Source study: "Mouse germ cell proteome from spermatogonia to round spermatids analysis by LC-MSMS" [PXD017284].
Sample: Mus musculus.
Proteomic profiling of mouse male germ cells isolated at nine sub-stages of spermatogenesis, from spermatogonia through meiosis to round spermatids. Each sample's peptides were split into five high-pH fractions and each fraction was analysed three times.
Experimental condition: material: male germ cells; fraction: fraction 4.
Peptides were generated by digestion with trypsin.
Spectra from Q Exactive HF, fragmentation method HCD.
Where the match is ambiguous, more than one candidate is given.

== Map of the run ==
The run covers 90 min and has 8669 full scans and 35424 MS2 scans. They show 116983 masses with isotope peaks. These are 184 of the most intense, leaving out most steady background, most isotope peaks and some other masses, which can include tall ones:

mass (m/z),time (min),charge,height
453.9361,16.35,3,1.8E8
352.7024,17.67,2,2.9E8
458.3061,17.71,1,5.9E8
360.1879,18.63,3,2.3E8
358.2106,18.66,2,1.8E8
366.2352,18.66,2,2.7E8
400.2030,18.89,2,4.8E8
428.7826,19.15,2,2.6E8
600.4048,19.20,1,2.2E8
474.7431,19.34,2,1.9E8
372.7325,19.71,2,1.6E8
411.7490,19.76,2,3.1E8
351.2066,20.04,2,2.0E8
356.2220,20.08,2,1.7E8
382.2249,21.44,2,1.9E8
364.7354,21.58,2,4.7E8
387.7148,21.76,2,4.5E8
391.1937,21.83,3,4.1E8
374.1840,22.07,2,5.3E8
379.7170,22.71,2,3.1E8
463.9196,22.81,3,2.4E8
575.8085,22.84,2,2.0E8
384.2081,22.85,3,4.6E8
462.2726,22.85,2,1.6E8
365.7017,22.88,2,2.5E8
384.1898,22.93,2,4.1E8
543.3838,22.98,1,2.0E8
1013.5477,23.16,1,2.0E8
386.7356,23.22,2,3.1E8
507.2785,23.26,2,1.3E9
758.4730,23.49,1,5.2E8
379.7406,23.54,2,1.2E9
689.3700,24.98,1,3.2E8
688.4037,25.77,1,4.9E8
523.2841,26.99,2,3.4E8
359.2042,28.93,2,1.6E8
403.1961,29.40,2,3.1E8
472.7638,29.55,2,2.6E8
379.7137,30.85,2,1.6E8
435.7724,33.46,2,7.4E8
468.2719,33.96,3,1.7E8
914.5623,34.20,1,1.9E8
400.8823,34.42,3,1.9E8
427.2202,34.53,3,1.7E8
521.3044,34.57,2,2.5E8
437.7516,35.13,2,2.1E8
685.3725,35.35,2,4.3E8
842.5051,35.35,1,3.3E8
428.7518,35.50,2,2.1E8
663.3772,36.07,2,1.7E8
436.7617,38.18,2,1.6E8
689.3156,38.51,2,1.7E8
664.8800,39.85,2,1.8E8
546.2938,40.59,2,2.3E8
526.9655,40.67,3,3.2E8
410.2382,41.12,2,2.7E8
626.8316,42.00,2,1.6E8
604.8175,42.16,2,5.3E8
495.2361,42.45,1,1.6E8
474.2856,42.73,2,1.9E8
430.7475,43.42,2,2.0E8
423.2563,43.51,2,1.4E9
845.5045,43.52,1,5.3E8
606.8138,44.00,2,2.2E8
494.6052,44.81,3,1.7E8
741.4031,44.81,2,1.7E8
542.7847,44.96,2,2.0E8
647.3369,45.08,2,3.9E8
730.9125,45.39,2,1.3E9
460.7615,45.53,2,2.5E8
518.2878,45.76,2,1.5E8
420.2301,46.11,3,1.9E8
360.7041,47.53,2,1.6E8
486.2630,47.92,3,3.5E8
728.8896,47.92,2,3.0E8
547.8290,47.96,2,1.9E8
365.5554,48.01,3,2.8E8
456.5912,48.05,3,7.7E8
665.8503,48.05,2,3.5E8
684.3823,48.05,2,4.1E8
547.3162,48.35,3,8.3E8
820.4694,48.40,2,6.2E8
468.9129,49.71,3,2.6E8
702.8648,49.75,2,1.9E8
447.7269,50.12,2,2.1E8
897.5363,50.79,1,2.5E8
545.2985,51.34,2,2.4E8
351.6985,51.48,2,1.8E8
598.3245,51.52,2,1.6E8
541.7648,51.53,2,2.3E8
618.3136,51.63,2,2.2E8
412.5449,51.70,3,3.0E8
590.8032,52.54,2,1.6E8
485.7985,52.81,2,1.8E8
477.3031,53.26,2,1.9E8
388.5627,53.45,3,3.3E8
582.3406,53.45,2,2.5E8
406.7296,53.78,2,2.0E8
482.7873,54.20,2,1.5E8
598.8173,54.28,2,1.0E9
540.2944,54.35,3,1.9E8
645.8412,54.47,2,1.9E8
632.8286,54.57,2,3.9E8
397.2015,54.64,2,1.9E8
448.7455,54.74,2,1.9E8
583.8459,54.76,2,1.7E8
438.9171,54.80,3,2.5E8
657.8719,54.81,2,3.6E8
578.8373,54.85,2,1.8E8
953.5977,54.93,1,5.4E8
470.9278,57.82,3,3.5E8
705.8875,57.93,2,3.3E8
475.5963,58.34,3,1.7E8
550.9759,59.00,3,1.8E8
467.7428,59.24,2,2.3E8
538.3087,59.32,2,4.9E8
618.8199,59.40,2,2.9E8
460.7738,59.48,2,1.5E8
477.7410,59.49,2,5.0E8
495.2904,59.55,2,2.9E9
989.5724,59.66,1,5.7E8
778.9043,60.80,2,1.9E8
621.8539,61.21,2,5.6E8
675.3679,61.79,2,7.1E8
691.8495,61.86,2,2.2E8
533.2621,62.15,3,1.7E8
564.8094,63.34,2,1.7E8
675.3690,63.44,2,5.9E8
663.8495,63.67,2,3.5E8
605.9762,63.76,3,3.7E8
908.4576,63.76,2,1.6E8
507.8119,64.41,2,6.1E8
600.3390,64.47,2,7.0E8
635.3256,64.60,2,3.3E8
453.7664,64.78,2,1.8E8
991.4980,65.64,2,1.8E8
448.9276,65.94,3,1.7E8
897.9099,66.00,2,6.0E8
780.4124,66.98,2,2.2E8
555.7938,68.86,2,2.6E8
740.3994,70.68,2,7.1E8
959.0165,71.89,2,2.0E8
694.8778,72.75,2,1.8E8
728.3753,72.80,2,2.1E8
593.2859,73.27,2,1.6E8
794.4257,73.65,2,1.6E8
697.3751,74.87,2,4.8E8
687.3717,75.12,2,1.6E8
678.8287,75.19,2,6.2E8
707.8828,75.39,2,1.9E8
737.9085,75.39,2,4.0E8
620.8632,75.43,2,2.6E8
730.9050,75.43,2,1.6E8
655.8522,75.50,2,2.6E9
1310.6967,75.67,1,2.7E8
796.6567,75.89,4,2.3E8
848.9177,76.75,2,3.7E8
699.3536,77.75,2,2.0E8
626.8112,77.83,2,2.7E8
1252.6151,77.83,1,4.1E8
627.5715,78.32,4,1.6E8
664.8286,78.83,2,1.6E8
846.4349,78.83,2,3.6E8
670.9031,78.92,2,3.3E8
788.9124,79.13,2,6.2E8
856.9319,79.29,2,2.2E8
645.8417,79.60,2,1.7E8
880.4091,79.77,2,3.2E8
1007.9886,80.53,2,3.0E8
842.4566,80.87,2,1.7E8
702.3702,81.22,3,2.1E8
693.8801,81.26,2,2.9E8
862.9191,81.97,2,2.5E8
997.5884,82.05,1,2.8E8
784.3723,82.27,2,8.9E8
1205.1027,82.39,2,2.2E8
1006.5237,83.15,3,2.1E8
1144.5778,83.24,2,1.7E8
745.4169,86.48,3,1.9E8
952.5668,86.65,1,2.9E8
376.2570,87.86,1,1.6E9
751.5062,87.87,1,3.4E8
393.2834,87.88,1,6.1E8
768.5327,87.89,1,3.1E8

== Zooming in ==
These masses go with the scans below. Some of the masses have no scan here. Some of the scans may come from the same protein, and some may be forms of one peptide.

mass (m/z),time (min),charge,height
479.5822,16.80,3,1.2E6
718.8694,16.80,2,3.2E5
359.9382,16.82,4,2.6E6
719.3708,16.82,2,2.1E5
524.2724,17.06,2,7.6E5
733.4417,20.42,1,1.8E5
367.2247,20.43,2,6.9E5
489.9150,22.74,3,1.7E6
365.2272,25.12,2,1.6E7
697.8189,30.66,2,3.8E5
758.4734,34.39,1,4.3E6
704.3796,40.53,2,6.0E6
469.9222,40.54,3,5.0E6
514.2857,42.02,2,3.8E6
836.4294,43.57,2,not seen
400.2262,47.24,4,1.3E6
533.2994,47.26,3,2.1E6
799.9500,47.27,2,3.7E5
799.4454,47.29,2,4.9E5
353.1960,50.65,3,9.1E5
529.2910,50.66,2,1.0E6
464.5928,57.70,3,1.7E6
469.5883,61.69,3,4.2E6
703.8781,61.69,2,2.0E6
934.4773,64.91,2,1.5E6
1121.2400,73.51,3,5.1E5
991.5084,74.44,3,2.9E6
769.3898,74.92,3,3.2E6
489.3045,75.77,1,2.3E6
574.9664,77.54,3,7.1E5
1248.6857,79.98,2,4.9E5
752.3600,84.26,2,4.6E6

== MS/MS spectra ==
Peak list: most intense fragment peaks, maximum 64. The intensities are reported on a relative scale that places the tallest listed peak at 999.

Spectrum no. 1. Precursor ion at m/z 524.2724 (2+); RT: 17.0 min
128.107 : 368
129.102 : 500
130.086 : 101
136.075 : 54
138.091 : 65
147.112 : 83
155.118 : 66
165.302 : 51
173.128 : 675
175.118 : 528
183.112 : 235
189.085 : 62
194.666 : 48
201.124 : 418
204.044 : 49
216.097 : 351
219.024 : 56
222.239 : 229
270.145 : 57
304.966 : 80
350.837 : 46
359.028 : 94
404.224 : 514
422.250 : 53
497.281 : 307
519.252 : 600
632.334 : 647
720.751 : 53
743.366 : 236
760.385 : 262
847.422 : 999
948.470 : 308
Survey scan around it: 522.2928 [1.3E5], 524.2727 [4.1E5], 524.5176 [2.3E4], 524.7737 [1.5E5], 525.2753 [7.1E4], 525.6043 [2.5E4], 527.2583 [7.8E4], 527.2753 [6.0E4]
Fragment matches:
a2: 173.128
y1: 175.118
b2-H2O: 183.112
internal-TS: 189.085
b2: 201.124
internal-SQ: 216.097
b3-H2O: 270.145
y3: 404.224
y4: 519.252
y5: 632.334
y6-NH3: 743.366
y6: 760.385
y7: 847.422
y8: 948.470
Best candidate: VTSQIDTQR 0.99

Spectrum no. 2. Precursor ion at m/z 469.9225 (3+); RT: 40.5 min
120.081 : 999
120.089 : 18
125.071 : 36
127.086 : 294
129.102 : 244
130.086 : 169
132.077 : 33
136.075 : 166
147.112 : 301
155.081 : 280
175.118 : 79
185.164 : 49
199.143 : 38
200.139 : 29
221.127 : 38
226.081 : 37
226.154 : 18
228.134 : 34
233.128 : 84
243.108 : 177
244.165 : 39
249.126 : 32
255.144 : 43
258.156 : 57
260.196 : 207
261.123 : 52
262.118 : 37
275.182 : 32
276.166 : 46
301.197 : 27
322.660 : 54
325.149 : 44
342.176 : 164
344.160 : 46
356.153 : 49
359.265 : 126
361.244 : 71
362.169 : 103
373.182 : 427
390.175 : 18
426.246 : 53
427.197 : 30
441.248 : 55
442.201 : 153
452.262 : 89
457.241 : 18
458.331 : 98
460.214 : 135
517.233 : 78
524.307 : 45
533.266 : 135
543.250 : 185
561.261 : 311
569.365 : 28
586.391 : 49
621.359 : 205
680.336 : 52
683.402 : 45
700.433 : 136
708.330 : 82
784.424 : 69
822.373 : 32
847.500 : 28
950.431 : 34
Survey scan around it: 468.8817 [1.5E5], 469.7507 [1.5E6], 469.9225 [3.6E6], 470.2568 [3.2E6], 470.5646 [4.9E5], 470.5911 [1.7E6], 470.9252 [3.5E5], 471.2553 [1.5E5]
Fragment matches:
F immonium: 120.081
y1-H2O: 129.102
y1-NH3: 130.086
y1: 147.112
internal-VV: 199.143
internal-QV-CO: 200.139
internal-QV: 228.134
internal-NQ: 243.108
b2: 258.156
y2: 260.196
internal-FN: 262.118
internal-NQV: 342.176
b3-NH3: 356.153
y3: 359.265
b3: 373.182
internal-FNQ: 390.175
internal-NQVV: 441.248
b4-H2O: 442.201
y4: 458.331
b4: 460.214
a5: 533.266
b5-H2O: 543.250
b5: 561.261
y5-NH3: 569.365
y5: 586.391
a6: 680.336
y6-NH3: 683.402
y6: 700.433
b6: 708.330
b7: 822.373
y7: 847.500
b8: 950.431
Best candidate: RTN[Deamidated]STFNQVVLK 0.99

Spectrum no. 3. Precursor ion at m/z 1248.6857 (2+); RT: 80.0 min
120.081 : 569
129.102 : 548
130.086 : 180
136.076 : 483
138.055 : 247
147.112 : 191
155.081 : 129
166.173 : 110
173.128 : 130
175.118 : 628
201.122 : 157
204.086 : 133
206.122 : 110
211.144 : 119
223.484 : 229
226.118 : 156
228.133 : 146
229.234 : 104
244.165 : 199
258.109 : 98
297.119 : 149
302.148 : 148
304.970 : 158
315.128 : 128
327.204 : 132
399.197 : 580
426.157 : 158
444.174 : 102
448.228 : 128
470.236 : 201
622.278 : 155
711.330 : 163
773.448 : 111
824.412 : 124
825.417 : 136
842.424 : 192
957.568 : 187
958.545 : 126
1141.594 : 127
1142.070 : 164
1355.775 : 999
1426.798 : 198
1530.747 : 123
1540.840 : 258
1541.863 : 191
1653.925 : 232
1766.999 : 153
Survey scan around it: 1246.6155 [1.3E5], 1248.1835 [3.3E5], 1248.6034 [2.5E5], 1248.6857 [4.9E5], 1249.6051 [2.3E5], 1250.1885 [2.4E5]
Fragment matches:
y1-H2O: 129.102
y1-NH3: 130.086
y1: 147.112
b3-H2O: 297.119
b3: 315.128
y3: 399.197
b4-H2O: 426.157
b4: 444.174
y4: 470.236
b7-H2O: 711.330
b8-H2O: 824.412
b8-H2O isotope: 825.417
b8: 842.424
y12: 1355.775
y13: 1426.798
y14: 1540.840
y15: 1653.925
y16: 1766.999
Best candidate: EGQELTALLNAPHIQALLLAHDK via the M+1 peak 0.90

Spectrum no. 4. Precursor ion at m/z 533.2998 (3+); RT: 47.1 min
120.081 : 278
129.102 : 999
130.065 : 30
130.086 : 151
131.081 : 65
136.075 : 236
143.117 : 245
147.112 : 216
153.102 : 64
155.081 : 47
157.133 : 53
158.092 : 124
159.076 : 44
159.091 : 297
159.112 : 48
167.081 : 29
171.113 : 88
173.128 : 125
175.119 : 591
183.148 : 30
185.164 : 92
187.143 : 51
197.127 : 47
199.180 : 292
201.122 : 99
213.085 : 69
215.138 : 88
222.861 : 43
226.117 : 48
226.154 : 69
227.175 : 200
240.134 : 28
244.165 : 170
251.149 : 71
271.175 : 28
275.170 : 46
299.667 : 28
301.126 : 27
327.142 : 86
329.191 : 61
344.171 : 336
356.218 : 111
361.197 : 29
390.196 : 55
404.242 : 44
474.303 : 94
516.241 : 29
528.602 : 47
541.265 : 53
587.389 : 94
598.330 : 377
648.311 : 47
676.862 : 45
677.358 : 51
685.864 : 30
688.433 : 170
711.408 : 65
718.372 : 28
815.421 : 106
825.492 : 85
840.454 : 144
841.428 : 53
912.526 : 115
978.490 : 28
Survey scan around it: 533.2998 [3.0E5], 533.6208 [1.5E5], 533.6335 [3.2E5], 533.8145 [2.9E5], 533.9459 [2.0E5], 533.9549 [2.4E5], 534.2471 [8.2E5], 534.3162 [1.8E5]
Fragment matches:
y1-NH3: 158.092
y1: 175.119
y2-NH3: 271.175
y7-H2O²⁺: 404.242
y4: 474.303
y5: 587.389
y12-H2O²⁺: 676.862
y12-NH3²⁺: 677.358
y12²⁺: 685.864
y6: 688.433
y7: 825.492
y8: 912.526
Best candidate: VKEESLSHTLSVLR 0.98

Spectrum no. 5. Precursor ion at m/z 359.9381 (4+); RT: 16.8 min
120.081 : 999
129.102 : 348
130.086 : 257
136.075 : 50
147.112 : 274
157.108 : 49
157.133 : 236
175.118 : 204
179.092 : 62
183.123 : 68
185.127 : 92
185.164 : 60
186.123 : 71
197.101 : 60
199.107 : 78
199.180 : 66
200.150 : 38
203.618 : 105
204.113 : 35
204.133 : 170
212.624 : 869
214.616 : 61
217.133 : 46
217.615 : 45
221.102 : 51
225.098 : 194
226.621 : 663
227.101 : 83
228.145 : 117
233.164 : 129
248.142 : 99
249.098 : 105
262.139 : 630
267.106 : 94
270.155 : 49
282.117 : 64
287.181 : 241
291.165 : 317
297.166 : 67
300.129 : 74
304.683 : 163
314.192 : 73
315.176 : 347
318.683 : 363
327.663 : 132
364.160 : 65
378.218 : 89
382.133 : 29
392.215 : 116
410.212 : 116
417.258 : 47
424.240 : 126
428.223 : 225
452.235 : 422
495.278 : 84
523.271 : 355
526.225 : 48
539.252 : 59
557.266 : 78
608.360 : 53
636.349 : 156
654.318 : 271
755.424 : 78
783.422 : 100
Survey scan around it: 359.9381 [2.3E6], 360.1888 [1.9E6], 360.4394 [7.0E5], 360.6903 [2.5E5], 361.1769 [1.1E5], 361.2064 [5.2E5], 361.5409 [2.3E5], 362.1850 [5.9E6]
Fragment matches:
F immonium: 120.081
y1-H2O: 129.102
y1-NH3: 130.086
y1: 147.112
internal-AL-CO: 157.133
internal-AL: 185.127
y2-H2O: 186.123
internal-SH-CO: 197.101
internal-PE-CO: 199.107
a2: 200.150
y2: 204.133
y4²⁺: 214.616
b4-H2O²⁺: 217.615
internal-SH: 225.098
b4²⁺: 226.621
internal-PE: 227.101
b2: 228.145
internal-EH-H2O: 249.098
b5²⁺: 262.139
internal-EH: 267.106
internal-HSG: 282.117
a3: 287.181
y3: 291.165
b3-H2O: 297.166
b3: 315.176
b6²⁺: 318.683
y6²⁺: 327.663
internal-PEH: 364.160
b7²⁺: 392.215
y4-H2O: 410.212
a4: 424.240
y4: 428.223
b4: 452.235
a5: 495.278
b5: 523.271
y5-H2O: 539.252
y5: 557.266
a6: 608.360
b6: 636.349
y6: 654.318
a7: 755.424
b7: 783.422
Best candidate: RASHALFPEHSGK 0.99

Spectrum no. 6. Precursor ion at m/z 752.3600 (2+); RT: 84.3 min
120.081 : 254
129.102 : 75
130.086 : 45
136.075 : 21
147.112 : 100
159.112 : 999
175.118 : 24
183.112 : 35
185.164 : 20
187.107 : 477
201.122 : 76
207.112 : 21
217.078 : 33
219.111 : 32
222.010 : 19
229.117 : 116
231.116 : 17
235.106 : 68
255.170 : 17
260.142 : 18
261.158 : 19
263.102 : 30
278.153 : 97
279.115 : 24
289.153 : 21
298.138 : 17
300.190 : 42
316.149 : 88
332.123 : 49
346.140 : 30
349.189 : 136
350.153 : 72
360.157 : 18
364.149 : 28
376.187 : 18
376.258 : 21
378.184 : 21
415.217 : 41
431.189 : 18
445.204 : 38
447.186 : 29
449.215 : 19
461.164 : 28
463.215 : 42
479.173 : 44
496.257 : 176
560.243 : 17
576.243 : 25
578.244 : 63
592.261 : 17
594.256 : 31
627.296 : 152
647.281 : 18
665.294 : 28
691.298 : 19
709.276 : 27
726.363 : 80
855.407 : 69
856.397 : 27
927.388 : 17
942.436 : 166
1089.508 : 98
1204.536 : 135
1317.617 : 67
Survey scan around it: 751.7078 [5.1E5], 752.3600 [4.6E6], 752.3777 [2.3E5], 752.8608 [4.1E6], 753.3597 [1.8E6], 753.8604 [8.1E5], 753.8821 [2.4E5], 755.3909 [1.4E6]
Fragment matches:
F immonium: 120.081
y1-H2O: 129.102
y1-NH3: 130.086
y1: 147.112
a2: 159.112
b2: 187.107
internal-LD-CO: 201.122
internal-FS-CO: 207.112
internal-FA: 219.111
internal-LD: 229.117
internal-VM: 231.116
internal-FS: 235.106
y2-H2O: 260.142
internal-DF: 263.102
y2: 278.153
internal-MF: 279.115
internal-SEV-H2O: 298.138
b3: 300.190
internal-SEV: 316.149
internal-FSE-H2O: 346.140
y3: 349.189
internal-MFA: 350.153
internal-EVM: 360.157
internal-FSE: 364.149
internal-LDF: 376.187
internal-VMF: 378.184
b4: 415.217
internal-SEVM: 447.186
internal-LDFS: 463.215
internal-DFSE: 479.173
y4: 496.257
y10-NH3²⁺: 594.256
y5: 627.296
y6: 726.363
y7: 855.407
y8: 942.436
y9: 1089.508
y10: 1204.536
y11: 1317.617
Best candidate: SVLDFSEVMFAMK 0.99

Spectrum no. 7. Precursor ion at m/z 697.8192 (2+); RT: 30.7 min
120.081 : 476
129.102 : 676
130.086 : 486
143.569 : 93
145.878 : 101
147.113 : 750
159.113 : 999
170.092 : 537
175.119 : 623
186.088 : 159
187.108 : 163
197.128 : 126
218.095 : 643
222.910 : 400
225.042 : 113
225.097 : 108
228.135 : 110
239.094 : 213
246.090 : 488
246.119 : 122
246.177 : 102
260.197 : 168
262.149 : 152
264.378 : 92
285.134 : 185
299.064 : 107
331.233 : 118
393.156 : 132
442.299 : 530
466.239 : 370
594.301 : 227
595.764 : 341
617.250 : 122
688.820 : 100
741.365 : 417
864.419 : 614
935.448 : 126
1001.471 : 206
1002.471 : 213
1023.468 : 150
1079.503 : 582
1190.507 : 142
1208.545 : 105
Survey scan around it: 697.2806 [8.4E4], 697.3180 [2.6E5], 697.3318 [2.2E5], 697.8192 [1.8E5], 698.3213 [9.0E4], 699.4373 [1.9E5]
Fragment matches:
F immonium: 120.081
y1-H2O: 129.102
y1-NH3: 130.086
y1: 147.113
a2: 218.095
b2: 246.090
y2: 260.197
y3: 331.233
b3: 393.156
b5: 617.250
y8: 864.419
y9: 1001.471
y9 isotope: 1002.471
Best candidate: NMFHSC[Carbamidomethyl]TGQALK via the M+1 peak 0.99

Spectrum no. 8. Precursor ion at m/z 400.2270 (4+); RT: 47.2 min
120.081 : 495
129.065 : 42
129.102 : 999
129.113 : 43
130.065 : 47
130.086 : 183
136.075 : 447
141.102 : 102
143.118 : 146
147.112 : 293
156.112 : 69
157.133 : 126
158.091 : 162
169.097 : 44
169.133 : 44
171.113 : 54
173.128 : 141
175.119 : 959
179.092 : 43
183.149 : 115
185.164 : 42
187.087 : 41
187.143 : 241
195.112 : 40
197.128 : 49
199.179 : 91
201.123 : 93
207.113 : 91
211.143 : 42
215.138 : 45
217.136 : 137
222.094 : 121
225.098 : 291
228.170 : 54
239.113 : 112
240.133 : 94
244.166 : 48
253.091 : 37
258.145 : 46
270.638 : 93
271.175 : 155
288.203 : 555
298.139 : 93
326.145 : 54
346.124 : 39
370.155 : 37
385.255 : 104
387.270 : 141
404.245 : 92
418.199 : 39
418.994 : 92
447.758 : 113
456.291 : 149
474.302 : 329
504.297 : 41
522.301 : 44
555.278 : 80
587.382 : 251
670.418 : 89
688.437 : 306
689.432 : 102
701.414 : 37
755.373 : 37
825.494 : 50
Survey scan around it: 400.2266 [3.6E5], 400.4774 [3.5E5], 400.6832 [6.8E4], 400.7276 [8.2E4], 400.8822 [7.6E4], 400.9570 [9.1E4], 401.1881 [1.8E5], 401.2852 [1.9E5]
Same neutral mass as scan 4, at another charge and at about the same time. Shared peaks include scan 4's y1, y4, y5, y6 and y7.
Fragment matches:
R immonium: 129.113
y1-NH3: 158.091
y1: 175.119
b2-NH3: 211.143
b2: 228.170
y2-NH3: 271.175
y2: 288.203
internal-SHT: 326.145
internal-EES: 346.124
y3: 387.270
y7-H2O²⁺: 404.245
y8-H2O²⁺: 447.758
y4-H2O: 456.291
y4: 474.302
y9-H2O²⁺: 504.297
b5-H2O: 555.278
y5: 587.382
y6-H2O: 670.418
y6: 688.437
y7: 825.494
Best candidate: VKEESLSHTLSVLR 0.99

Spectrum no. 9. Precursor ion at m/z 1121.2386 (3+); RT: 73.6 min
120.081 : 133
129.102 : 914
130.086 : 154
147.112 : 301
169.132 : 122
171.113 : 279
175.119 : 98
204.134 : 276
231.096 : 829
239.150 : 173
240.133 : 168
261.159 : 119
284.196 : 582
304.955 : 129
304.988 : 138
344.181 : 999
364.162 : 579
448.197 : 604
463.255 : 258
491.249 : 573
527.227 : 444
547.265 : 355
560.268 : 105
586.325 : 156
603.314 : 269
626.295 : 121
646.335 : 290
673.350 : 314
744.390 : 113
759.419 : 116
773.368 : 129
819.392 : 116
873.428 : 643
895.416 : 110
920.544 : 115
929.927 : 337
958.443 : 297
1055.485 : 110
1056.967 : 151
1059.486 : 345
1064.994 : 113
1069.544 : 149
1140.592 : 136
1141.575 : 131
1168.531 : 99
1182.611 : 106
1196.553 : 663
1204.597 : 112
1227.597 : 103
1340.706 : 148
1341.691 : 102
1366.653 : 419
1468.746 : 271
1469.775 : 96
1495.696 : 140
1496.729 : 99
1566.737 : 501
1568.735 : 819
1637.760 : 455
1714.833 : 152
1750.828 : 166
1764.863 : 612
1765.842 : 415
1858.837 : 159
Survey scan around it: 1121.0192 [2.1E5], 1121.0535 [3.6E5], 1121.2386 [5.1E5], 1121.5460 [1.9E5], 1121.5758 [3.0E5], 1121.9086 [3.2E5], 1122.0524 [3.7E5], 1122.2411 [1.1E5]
Fragment matches:
F immonium: 120.081
y1-H2O: 129.102
y1-NH3: 130.086
y1: 147.112
b6: 560.268
y5: 603.314
b7: 673.350
b8: 744.390
b9: 873.428
y7: 895.416
b11: 1069.544
b12: 1140.592
y9: 1168.531
b14: 1340.706
b15: 1468.746
y13: 1568.735
y15: 1764.863
Best candidate: KN[Deamidated]GSTAIAEPVASLQKPVPVFGC[Carbamidomethyl]IYEAQQEK via the M+1 peak 0.60

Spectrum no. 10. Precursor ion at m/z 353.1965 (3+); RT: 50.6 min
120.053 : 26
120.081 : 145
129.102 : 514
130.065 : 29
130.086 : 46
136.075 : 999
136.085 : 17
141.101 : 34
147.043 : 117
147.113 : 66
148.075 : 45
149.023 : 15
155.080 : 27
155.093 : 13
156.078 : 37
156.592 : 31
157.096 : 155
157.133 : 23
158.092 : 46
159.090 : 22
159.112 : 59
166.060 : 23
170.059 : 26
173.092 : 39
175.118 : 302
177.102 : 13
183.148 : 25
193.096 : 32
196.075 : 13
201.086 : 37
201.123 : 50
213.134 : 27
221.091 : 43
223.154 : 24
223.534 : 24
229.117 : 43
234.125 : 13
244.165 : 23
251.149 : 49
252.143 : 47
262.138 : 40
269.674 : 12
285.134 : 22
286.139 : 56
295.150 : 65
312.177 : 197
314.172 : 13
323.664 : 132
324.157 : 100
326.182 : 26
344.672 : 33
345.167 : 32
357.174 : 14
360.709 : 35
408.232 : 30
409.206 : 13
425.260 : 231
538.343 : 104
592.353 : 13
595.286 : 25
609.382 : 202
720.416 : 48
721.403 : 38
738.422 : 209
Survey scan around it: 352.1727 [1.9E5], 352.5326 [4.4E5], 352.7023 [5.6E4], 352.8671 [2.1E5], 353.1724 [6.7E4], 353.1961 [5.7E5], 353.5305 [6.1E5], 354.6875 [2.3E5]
Fragment matches:
internal-GV-CO: 129.102
Y immonium: 136.075
y2²⁺: 156.592
internal-GV: 157.096
y1-NH3: 158.092
internal-EA-CO: 173.092
y1: 175.118
a2: 193.096
internal-EA: 201.086
internal-VE-CO: 201.123
y3²⁺: 213.134
b2: 221.091
internal-LH-CO: 223.154
internal-VE: 229.117
internal-LH: 251.149
y4²⁺: 269.674
internal-GVE: 286.139
y2-NH3: 295.150
y2: 312.177
internal-EAL: 314.172
internal-GVEA: 357.174
y6-H2O²⁺: 360.709
y3-NH3: 408.232
y3: 425.260
y4: 538.343
y5-NH3: 592.353
y5: 609.382
y6-H2O: 720.416
y6-NH3: 721.403
y6: 738.422
Best candidate: YGVEALLHR 0.99

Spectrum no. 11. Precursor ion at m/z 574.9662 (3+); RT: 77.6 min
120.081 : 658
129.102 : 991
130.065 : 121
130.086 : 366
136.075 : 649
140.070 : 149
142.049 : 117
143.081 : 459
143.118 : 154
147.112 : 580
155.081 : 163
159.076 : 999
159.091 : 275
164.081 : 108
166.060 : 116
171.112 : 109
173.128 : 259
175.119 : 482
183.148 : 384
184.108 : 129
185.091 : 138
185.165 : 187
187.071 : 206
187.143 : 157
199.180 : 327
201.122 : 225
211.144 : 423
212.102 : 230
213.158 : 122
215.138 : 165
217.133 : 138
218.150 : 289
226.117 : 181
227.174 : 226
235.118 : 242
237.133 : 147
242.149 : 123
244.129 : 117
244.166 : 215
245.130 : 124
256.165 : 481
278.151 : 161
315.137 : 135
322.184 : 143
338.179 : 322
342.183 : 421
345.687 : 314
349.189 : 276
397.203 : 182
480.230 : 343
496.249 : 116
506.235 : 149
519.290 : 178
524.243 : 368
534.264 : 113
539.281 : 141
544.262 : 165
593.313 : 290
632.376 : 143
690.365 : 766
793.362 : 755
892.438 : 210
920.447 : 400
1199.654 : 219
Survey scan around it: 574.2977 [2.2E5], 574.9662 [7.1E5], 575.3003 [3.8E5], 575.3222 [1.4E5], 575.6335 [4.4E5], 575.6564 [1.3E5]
Fragment matches:
y1-H2O: 129.102
y1-NH3: 130.086
y1: 147.112
a2: 159.076
b2: 187.071
y2-NH3: 201.122
y2: 218.150
internal-TVH: 338.179
internal-PLM: 342.183
y6²⁺: 345.687
y3: 349.189
y4: 480.230
a5: 496.249
b5-H2O: 506.235
b5: 524.243
internal-PLMMA: 544.262
y5: 593.313
y6: 690.365
b9: 920.447
y11: 1199.654
Best candidate: N[Deamidated]ATVHPGLELPLMMAK 0.98

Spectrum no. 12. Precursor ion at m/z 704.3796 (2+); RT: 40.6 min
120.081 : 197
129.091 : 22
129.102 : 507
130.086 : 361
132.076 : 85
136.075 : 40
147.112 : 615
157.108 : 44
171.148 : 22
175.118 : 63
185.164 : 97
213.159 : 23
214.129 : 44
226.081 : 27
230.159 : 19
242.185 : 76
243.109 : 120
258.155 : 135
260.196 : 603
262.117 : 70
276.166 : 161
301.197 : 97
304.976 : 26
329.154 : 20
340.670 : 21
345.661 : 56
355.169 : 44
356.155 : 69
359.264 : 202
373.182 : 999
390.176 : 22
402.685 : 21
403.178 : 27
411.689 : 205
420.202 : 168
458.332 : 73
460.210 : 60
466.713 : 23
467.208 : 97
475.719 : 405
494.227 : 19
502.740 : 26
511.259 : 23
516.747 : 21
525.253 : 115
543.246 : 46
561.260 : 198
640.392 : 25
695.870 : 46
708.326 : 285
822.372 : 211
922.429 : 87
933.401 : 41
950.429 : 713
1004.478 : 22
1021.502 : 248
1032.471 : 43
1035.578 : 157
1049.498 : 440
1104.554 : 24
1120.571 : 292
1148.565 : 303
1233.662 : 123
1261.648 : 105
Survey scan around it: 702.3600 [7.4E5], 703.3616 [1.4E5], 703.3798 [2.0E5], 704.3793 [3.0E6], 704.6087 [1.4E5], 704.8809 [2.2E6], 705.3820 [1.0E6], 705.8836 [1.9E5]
The same neutral mass as scan 2, in a different charge state and at about the same time. Shared peaks include scan 2's b5, b6, b7, b8, y1, y2, y3 and y4.
Fragment matches:
F immonium: 120.081
y1-H2O: 129.102
y1-NH3: 130.086
y1: 147.112
internal-VL-CO: 185.164
internal-VL: 213.159
a2: 230.159
y2-H2O: 242.185
internal-NQ: 243.109
b2: 258.155
y2: 260.196
internal-FN: 262.117
b6-H2O²⁺: 345.661
b3-H2O: 355.169
b3-NH3: 356.155
y3: 359.264
b3: 373.182
internal-FNQ: 390.176
b7-H2O²⁺: 402.685
b7-NH3²⁺: 403.178
b7²⁺: 411.689
y4: 458.332
b4: 460.210
b8-H2O²⁺: 466.713
b8-NH3²⁺: 467.208
b8²⁺: 475.719
b9²⁺: 525.253
b5-H2O: 543.246
b5: 561.260
prec-NH3²⁺: 695.870
b6: 708.326
b7: 822.372
a8: 922.429
b8-NH3: 933.401
b8: 950.429
a9: 1021.502
b9-NH3: 1032.471
y9: 1035.578
b9: 1049.498
a10: 1120.571
b10: 1148.565
a11: 1233.662
b11: 1261.648
Best candidate: RTN[Deamidated]STFNQVVLK 0.99

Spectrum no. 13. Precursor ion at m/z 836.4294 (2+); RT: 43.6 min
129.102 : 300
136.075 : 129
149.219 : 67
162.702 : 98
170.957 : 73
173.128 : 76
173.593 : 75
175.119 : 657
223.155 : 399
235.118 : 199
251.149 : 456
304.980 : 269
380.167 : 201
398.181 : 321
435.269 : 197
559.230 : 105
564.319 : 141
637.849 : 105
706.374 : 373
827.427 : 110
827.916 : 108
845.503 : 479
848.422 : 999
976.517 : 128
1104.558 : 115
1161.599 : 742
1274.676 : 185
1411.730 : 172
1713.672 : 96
Fragment matches:
Y immonium: 136.075
y1: 175.119
internal-HL-CO: 223.155
internal-PH: 235.118
internal-HL: 251.149
b3-H2O: 380.167
b3: 398.181
y3: 435.269
y12²⁺: 637.849
y13²⁺: 706.374
prec-H2O²⁺: 827.427
prec-NH3²⁺: 827.916
y8: 848.422
y9: 976.517
y11: 1161.599
y12: 1274.676
y13: 1411.730
Best candidate: YPHLGQKPGGSDFLR 0.99

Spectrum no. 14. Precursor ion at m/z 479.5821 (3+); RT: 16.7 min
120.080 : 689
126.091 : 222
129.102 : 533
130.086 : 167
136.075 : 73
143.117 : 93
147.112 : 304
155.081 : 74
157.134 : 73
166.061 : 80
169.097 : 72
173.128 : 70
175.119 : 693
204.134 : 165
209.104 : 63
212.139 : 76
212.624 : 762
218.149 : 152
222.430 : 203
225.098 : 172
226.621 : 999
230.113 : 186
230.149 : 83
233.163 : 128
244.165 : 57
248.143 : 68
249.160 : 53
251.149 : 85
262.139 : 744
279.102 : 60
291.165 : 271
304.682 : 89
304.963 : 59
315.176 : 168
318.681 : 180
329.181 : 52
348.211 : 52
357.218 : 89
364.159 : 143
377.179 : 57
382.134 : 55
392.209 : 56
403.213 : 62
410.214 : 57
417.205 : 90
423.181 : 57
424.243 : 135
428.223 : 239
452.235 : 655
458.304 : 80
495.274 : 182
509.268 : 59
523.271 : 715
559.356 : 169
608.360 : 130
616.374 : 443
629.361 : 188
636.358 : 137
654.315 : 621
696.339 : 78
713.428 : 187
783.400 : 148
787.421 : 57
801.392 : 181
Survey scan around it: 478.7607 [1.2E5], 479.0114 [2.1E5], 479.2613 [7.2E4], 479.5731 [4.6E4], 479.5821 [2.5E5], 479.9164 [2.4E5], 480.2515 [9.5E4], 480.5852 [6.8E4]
Same neutral mass as scan 5, at another charge and at about the same time. Recurring here: that scan's b5²⁺, b6, b6²⁺, y1, y2, y3, y4 and y6.
Fragment matches:
F immonium: 120.080
y1-H2O: 129.102
y1-NH3: 130.086
y1: 147.112
y2: 204.134
internal-HA: 209.104
internal-SH: 225.098
b4²⁺: 226.621
b5²⁺: 262.139
y3: 291.165
b3: 315.176
b6²⁺: 318.681
internal-PEH: 364.159
y4-H2O: 410.214
a4: 424.243
y4: 428.223
b4: 452.235
a5: 495.274
b5: 523.271
a6: 608.360
b6: 636.358
y6: 654.315
y7: 801.392
Best candidate: RASHALFPEHSGK 0.99

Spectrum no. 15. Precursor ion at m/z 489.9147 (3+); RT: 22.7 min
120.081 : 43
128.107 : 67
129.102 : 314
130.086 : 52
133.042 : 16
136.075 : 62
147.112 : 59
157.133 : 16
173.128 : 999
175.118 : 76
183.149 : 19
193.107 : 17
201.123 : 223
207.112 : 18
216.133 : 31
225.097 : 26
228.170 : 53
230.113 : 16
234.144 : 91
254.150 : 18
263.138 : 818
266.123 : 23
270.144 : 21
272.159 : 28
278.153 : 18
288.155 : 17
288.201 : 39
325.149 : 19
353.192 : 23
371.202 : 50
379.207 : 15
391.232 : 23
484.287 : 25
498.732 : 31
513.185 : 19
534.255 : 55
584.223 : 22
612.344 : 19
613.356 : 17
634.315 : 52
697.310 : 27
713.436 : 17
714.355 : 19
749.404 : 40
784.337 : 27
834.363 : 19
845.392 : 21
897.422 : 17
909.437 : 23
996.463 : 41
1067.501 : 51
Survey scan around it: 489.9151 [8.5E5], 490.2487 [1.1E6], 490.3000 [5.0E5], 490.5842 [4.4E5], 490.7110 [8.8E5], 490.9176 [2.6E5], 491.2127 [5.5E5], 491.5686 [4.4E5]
Fragment matches:
y1-H2O: 129.102
y1-NH3: 130.086
C(cam) immonium: 133.042
y1: 147.112
a2: 173.128
b2: 201.123
y2-H2O: 216.133
internal-HS: 225.097
y2: 234.144
internal-SLA-H2O: 254.150
internal-HQ: 266.123
b3-H2O: 270.144
internal-SLA: 272.159
b3: 288.155
y3-H2O: 353.192
y3: 371.202
internal-HQL: 379.207
y4: 484.287
y8²⁺: 498.732
internal-SC[Carbamidomethyl]HQ: 513.185
y9²⁺: 534.255
y5: 612.344
y11²⁺: 634.315
y6: 749.404
y7: 909.437
y8: 996.463
y9: 1067.501
Best candidate: SISLASC[Carbamidomethyl]HQLHSK 0.99

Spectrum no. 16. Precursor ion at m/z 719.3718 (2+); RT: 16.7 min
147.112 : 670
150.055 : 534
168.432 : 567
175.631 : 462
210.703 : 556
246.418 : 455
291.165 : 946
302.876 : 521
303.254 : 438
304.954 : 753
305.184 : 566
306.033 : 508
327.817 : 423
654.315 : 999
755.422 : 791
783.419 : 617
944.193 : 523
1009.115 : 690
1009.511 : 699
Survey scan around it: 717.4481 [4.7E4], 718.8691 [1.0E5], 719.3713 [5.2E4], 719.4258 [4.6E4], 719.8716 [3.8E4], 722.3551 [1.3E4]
Fragment matches:
y1: 147.112
y3: 291.165
y6: 654.315
a7: 755.422
b7: 783.419
b9: 1009.511
Best candidate: RASHALFPEHSGK via the M+1 peak 0.70

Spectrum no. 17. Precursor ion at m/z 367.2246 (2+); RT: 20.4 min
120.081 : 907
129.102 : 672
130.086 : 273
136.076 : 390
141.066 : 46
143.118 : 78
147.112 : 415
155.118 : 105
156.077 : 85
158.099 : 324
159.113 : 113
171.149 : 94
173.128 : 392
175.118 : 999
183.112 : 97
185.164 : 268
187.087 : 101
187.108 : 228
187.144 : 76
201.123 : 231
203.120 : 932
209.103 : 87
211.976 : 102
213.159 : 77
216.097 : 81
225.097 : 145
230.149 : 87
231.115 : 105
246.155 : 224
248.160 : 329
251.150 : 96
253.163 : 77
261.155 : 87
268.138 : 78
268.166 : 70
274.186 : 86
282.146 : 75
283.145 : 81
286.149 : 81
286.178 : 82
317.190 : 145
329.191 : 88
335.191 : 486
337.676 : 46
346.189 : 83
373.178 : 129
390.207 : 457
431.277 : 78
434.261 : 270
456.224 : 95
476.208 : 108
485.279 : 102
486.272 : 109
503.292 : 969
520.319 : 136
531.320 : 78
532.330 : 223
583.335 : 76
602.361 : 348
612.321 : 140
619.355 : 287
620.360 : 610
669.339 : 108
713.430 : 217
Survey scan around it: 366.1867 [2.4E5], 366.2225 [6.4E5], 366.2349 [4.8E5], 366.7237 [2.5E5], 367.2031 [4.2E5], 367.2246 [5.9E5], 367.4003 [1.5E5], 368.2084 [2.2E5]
Fragment matches:
y1-H2O: 129.102
y1-NH3: 130.086
y1: 147.112
a2: 173.128
b2-H2O: 183.112
b2: 201.123
y2-H2O: 230.149
y2: 248.160
internal-SVV-H2O: 268.166
internal-SVV: 286.178
y3: 335.191
y4: 434.261
y6: 620.360
Best candidate: ISVVSTK 0.99

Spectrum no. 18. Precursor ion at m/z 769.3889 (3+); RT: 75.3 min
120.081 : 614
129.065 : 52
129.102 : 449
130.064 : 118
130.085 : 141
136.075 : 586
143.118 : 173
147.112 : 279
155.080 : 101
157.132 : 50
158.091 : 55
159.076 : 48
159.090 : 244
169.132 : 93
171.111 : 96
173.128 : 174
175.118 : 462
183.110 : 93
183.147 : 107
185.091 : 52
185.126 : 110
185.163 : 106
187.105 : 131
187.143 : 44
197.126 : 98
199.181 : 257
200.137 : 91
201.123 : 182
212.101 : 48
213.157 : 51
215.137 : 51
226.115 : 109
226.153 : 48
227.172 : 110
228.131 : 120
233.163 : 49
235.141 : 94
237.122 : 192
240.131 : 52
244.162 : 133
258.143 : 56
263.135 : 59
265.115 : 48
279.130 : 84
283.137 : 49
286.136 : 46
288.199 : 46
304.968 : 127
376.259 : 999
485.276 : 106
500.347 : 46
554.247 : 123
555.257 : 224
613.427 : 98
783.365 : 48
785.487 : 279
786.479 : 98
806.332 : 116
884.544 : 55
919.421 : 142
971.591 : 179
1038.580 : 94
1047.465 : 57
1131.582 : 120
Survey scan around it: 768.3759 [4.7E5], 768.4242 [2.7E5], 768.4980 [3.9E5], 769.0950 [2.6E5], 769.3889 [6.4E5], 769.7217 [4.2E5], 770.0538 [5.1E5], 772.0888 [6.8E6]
Fragment matches:
F immonium: 120.081
Y immonium: 136.075
y1-NH3: 158.091
y1: 175.118
a2: 237.122
b2: 265.115
internal-GDI: 286.136
y2: 288.199
y4: 500.347
y5: 613.427
y7: 785.487
b7: 806.332
y8: 884.544
b8: 919.421
y9: 971.591
b9: 1047.465
Best candidate: TYFAHDALQQC[Carbamidomethyl]SVGDIVLLR 0.90

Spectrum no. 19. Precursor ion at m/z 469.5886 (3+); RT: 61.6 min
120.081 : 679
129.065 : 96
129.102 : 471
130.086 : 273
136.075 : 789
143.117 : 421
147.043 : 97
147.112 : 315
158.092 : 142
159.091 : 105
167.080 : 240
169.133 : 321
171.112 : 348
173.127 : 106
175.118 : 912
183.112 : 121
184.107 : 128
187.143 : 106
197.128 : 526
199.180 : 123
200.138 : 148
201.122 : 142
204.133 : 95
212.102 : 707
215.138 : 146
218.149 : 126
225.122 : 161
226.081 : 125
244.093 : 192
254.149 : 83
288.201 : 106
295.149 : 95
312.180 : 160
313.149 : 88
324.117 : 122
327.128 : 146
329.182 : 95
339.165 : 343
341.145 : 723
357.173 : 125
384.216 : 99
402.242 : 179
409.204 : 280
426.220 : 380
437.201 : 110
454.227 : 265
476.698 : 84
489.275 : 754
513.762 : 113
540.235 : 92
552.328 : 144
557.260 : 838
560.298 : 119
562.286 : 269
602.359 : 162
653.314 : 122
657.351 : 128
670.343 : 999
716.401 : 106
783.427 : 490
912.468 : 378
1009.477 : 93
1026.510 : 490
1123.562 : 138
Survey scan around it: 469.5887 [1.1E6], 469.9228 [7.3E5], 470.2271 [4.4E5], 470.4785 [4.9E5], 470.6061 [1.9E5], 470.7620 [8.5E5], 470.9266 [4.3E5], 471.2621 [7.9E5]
Fragment matches:
a2: 143.117
y1-NH3: 158.092
b2: 171.112
y1: 175.118
y2-NH3: 295.149
y2: 312.180
internal-NEL-H2O: 339.165
internal-PNE: 341.145
internal-NEL: 357.173
y3: 426.220
internal-LPNE: 454.227
y8²⁺: 513.762
y4-NH3: 540.235
y4: 557.260
y9²⁺: 562.286
y5-NH3: 653.314
y5: 670.343
y6: 783.427
y7: 912.468
y8-NH3: 1009.477
y8: 1026.510
y9: 1123.562
Best candidate: LGLPNELLMNHR 0.99

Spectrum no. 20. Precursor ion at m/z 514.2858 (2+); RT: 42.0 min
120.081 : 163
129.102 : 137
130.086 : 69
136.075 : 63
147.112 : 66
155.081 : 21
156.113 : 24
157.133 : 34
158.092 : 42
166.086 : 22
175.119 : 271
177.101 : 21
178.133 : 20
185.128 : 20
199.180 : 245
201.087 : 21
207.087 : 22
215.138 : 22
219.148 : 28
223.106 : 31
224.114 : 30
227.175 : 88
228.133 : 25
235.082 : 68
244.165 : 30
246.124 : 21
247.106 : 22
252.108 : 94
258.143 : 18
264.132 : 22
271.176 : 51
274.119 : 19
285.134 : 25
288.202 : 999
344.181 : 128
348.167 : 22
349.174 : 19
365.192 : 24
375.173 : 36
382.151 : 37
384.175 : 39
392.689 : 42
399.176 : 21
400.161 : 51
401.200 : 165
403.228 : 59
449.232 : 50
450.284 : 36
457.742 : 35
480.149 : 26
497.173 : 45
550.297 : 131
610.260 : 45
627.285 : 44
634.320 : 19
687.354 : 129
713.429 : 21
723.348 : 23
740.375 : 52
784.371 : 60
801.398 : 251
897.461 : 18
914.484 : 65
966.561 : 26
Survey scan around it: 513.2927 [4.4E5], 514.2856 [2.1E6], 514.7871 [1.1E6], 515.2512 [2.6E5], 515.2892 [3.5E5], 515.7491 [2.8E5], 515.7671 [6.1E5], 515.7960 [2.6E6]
Fragment matches:
F immonium: 120.081
y1-NH3: 158.092
y1: 175.119
a2: 199.180
internal-NH-CO: 224.114
b2: 227.175
internal-LN: 228.133
internal-NH: 252.108
y2-NH3: 271.176
internal-HF: 285.134
y2: 288.202
y5²⁺: 344.181
internal-LNH: 365.192
y6-NH3²⁺: 392.689
internal-NHF: 399.176
internal-HFD: 400.161
y6²⁺: 401.200
y3: 403.228
y7-NH3²⁺: 449.232
y7²⁺: 457.742
y4: 550.297
y5: 687.354
b6-NH3: 723.348
b6: 740.375
y6-NH3: 784.371
y6: 801.398
y7-NH3: 897.461
y7: 914.484
Best candidate: ILNHFDIR 0.99

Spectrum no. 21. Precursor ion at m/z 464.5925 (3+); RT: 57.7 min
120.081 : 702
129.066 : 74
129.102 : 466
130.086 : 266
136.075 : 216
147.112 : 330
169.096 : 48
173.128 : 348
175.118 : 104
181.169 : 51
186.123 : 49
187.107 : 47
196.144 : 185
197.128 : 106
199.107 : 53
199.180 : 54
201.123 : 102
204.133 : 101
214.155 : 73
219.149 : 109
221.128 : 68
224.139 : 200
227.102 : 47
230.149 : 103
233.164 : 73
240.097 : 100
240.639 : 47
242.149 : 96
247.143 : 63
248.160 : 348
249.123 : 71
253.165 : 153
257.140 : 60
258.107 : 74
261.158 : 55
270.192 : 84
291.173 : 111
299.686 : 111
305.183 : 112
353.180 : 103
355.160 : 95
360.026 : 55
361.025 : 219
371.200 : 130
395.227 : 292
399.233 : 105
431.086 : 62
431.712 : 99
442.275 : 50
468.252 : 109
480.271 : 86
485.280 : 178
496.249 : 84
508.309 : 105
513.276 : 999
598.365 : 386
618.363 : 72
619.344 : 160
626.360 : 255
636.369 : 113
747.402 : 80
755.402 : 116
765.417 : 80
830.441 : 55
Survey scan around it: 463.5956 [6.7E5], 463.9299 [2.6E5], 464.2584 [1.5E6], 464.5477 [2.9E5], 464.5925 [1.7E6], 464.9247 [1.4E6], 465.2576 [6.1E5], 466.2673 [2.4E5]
Fragment matches:
F immonium: 120.081
y1-H2O: 129.102
y1-NH3: 130.086
y1: 147.112
internal-QL-CO: 214.155
internal-FT-CO: 221.128
y2-H2O: 230.149
internal-LF-CO: 233.164
internal-EQ-H2O: 240.097
internal-QL: 242.149
y2: 248.160
internal-FT: 249.123
b2-NH3: 253.165
b4²⁺: 257.140
internal-EQ: 258.107
internal-LF: 261.158
b2: 270.192
y3: 395.227
b3: 399.233
a4: 485.280
b4-NH3: 496.249
y4: 508.309
b4: 513.276
a5: 598.365
y5-H2O: 618.363
y5-NH3: 619.344
b5: 626.360
y5: 636.369
y6-H2O: 747.402
b6: 755.402
y6: 765.417
Best candidate: LRENIEQLFTK via the M+1 peak 0.99

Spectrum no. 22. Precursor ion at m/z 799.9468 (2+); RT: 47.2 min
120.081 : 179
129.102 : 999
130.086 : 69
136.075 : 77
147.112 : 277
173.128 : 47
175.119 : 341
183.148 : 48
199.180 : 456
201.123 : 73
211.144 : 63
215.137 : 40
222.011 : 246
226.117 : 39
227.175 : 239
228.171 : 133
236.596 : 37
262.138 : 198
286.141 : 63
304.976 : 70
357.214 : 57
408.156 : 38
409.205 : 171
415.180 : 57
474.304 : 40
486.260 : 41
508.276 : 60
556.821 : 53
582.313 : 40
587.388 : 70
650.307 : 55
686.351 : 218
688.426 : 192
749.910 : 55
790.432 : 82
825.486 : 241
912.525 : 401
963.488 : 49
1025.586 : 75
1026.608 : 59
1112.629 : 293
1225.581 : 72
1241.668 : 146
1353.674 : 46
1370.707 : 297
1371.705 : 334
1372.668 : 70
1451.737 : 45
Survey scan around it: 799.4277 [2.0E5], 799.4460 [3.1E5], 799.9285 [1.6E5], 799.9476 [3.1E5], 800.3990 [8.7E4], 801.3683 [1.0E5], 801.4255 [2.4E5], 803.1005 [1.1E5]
Fragment matches:
y1: 175.119
b2-NH3: 211.144
b2: 228.171
b3: 357.214
y4: 474.304
b4: 486.260
y10²⁺: 556.821
y5: 587.388
y6: 688.426
y13²⁺: 749.910
prec-H2O²⁺: 790.432
y7: 825.486
y8: 912.525
y10: 1112.629
y11: 1241.668
y12-NH3: 1353.674
y12: 1370.707
y12 isotope: 1371.705
Best candidate: VKEESLSHTLSVLR via the M+1 peak 0.99

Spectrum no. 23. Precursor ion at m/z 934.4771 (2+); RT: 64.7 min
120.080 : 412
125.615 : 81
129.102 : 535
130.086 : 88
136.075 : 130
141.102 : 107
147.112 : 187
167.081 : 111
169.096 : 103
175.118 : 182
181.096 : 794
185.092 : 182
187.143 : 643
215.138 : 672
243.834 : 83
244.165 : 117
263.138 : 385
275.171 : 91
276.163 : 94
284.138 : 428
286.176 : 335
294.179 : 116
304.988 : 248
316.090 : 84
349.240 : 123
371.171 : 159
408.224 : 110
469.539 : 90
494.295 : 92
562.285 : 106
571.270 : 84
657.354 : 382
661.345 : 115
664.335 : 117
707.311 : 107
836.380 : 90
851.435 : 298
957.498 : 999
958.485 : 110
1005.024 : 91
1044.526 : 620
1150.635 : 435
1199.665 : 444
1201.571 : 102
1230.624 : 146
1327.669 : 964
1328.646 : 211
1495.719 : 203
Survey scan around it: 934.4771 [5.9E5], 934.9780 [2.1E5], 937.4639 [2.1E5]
Fragment matches:
y1-H2O: 129.102
y1-NH3: 130.086
internal-PA-CO: 141.102
y1: 147.112
internal-SP-H2O: 167.081
internal-PA: 169.096
internal-SP: 185.092
a2: 187.143
b2: 215.138
y3: 275.171
internal-PW: 284.138
b3: 286.176
internal-PWS: 371.171
y6: 562.285
y7-H2O: 657.354
y13²⁺: 664.335
y10: 957.498
y11: 1044.526
y12: 1230.624
y13: 1327.669
Best candidate: TLASPAPWSPANLEASGAK 0.99

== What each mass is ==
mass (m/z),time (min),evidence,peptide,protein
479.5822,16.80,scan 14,RASHALFPEHSGK,Acin1
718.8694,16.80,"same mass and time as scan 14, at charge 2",RASHALFPEHSGK,Acin1
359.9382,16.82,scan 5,RASHALFPEHSGK,Acin1
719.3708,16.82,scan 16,RASHALFPEHSGK via the M+1 peak (uncertain),"Acin1, if the peptide is right"
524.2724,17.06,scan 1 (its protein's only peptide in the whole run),VTSQIDTQR,Alyref (rests on one peptide)
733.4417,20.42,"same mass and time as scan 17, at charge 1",ISVVSTK,a variant or close relative of Acin1
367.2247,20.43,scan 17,ISVVSTK,a variant or close relative of Acin1
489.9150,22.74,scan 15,SISLASC[Carbamidomethyl]HQLHSK,Utp20
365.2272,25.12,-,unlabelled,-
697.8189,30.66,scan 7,NMFHSC[Carbamidomethyl]TGQALK via the M+1 peak,Utp20
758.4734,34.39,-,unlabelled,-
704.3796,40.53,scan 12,RTN[Deamidated]STFNQVVLK,Rpl18
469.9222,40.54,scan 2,RTN[Deamidated]STFNQVVLK,Rpl18
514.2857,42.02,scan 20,ILNHFDIR,Utp20
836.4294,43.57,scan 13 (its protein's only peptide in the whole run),YPHLGQKPGGSDFLR,Arpp19 (rests on one peptide)
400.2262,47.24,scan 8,VKEESLSHTLSVLR,Tatdn2
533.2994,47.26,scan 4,VKEESLSHTLSVLR,Tatdn2
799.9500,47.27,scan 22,VKEESLSHTLSVLR via the M+1 peak,Tatdn2
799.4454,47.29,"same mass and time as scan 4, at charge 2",VKEESLSHTLSVLR,Tatdn2
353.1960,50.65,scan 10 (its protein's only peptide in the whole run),YGVEALLHR,Kansl2 (rests on one peptide)
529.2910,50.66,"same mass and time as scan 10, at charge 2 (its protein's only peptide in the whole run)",YGVEALLHR,Kansl2 (rests on one peptide)
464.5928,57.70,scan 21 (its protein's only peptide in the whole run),LRENIEQLFTK via the M+1 peak,Lrr1 (rests on one peptide)
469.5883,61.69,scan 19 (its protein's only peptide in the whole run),LGLPNELLMNHR,Rpgr (rests on one peptide)
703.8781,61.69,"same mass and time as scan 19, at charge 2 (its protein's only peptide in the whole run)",LGLPNELLMNHR,Rpgr (rests on one peptide)
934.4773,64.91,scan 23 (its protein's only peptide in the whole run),TLASPAPWSPANLEASGAK,Fam193b (rests on one peptide)
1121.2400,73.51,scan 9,KN[Deamidated]GSTAIAEPVASLQKPVPVFGC[Carbamidomethyl]IYEAQQEK via the M+1 peak (uncertain),"Tp53bp1, if the peptide is right"
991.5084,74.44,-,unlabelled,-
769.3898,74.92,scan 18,TYFAHDALQQC[Carbamidomethyl]SVGDIVLLR,Mrps17
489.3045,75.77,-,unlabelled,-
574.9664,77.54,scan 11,N[Deamidated]ATVHPGLELPLMMAK,Prpsap1
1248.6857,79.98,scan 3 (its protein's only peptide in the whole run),EGQELTALLNAPHIQALLLAHDK via the M+1 peak,Pals1 (rests on one peptide)
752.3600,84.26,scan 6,SVLDFSEVMFAMK,Utp20

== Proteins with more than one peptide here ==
- Scans 5, 14 and 17: 2 peptides of Apoptotic chromatin condensation inducer in the nucleus (Acin1, Q9JIX8) or of its close relatives. Scan 16 may belong here too.
- Scans 6, 7, 15 and 20: 4 peptides of Small subunit processome component 20 homolog (Utp20, Q5XG71). These scans cover residues 237-248, 401-413, 652-659 and 2531-2543 of its 2788 residues.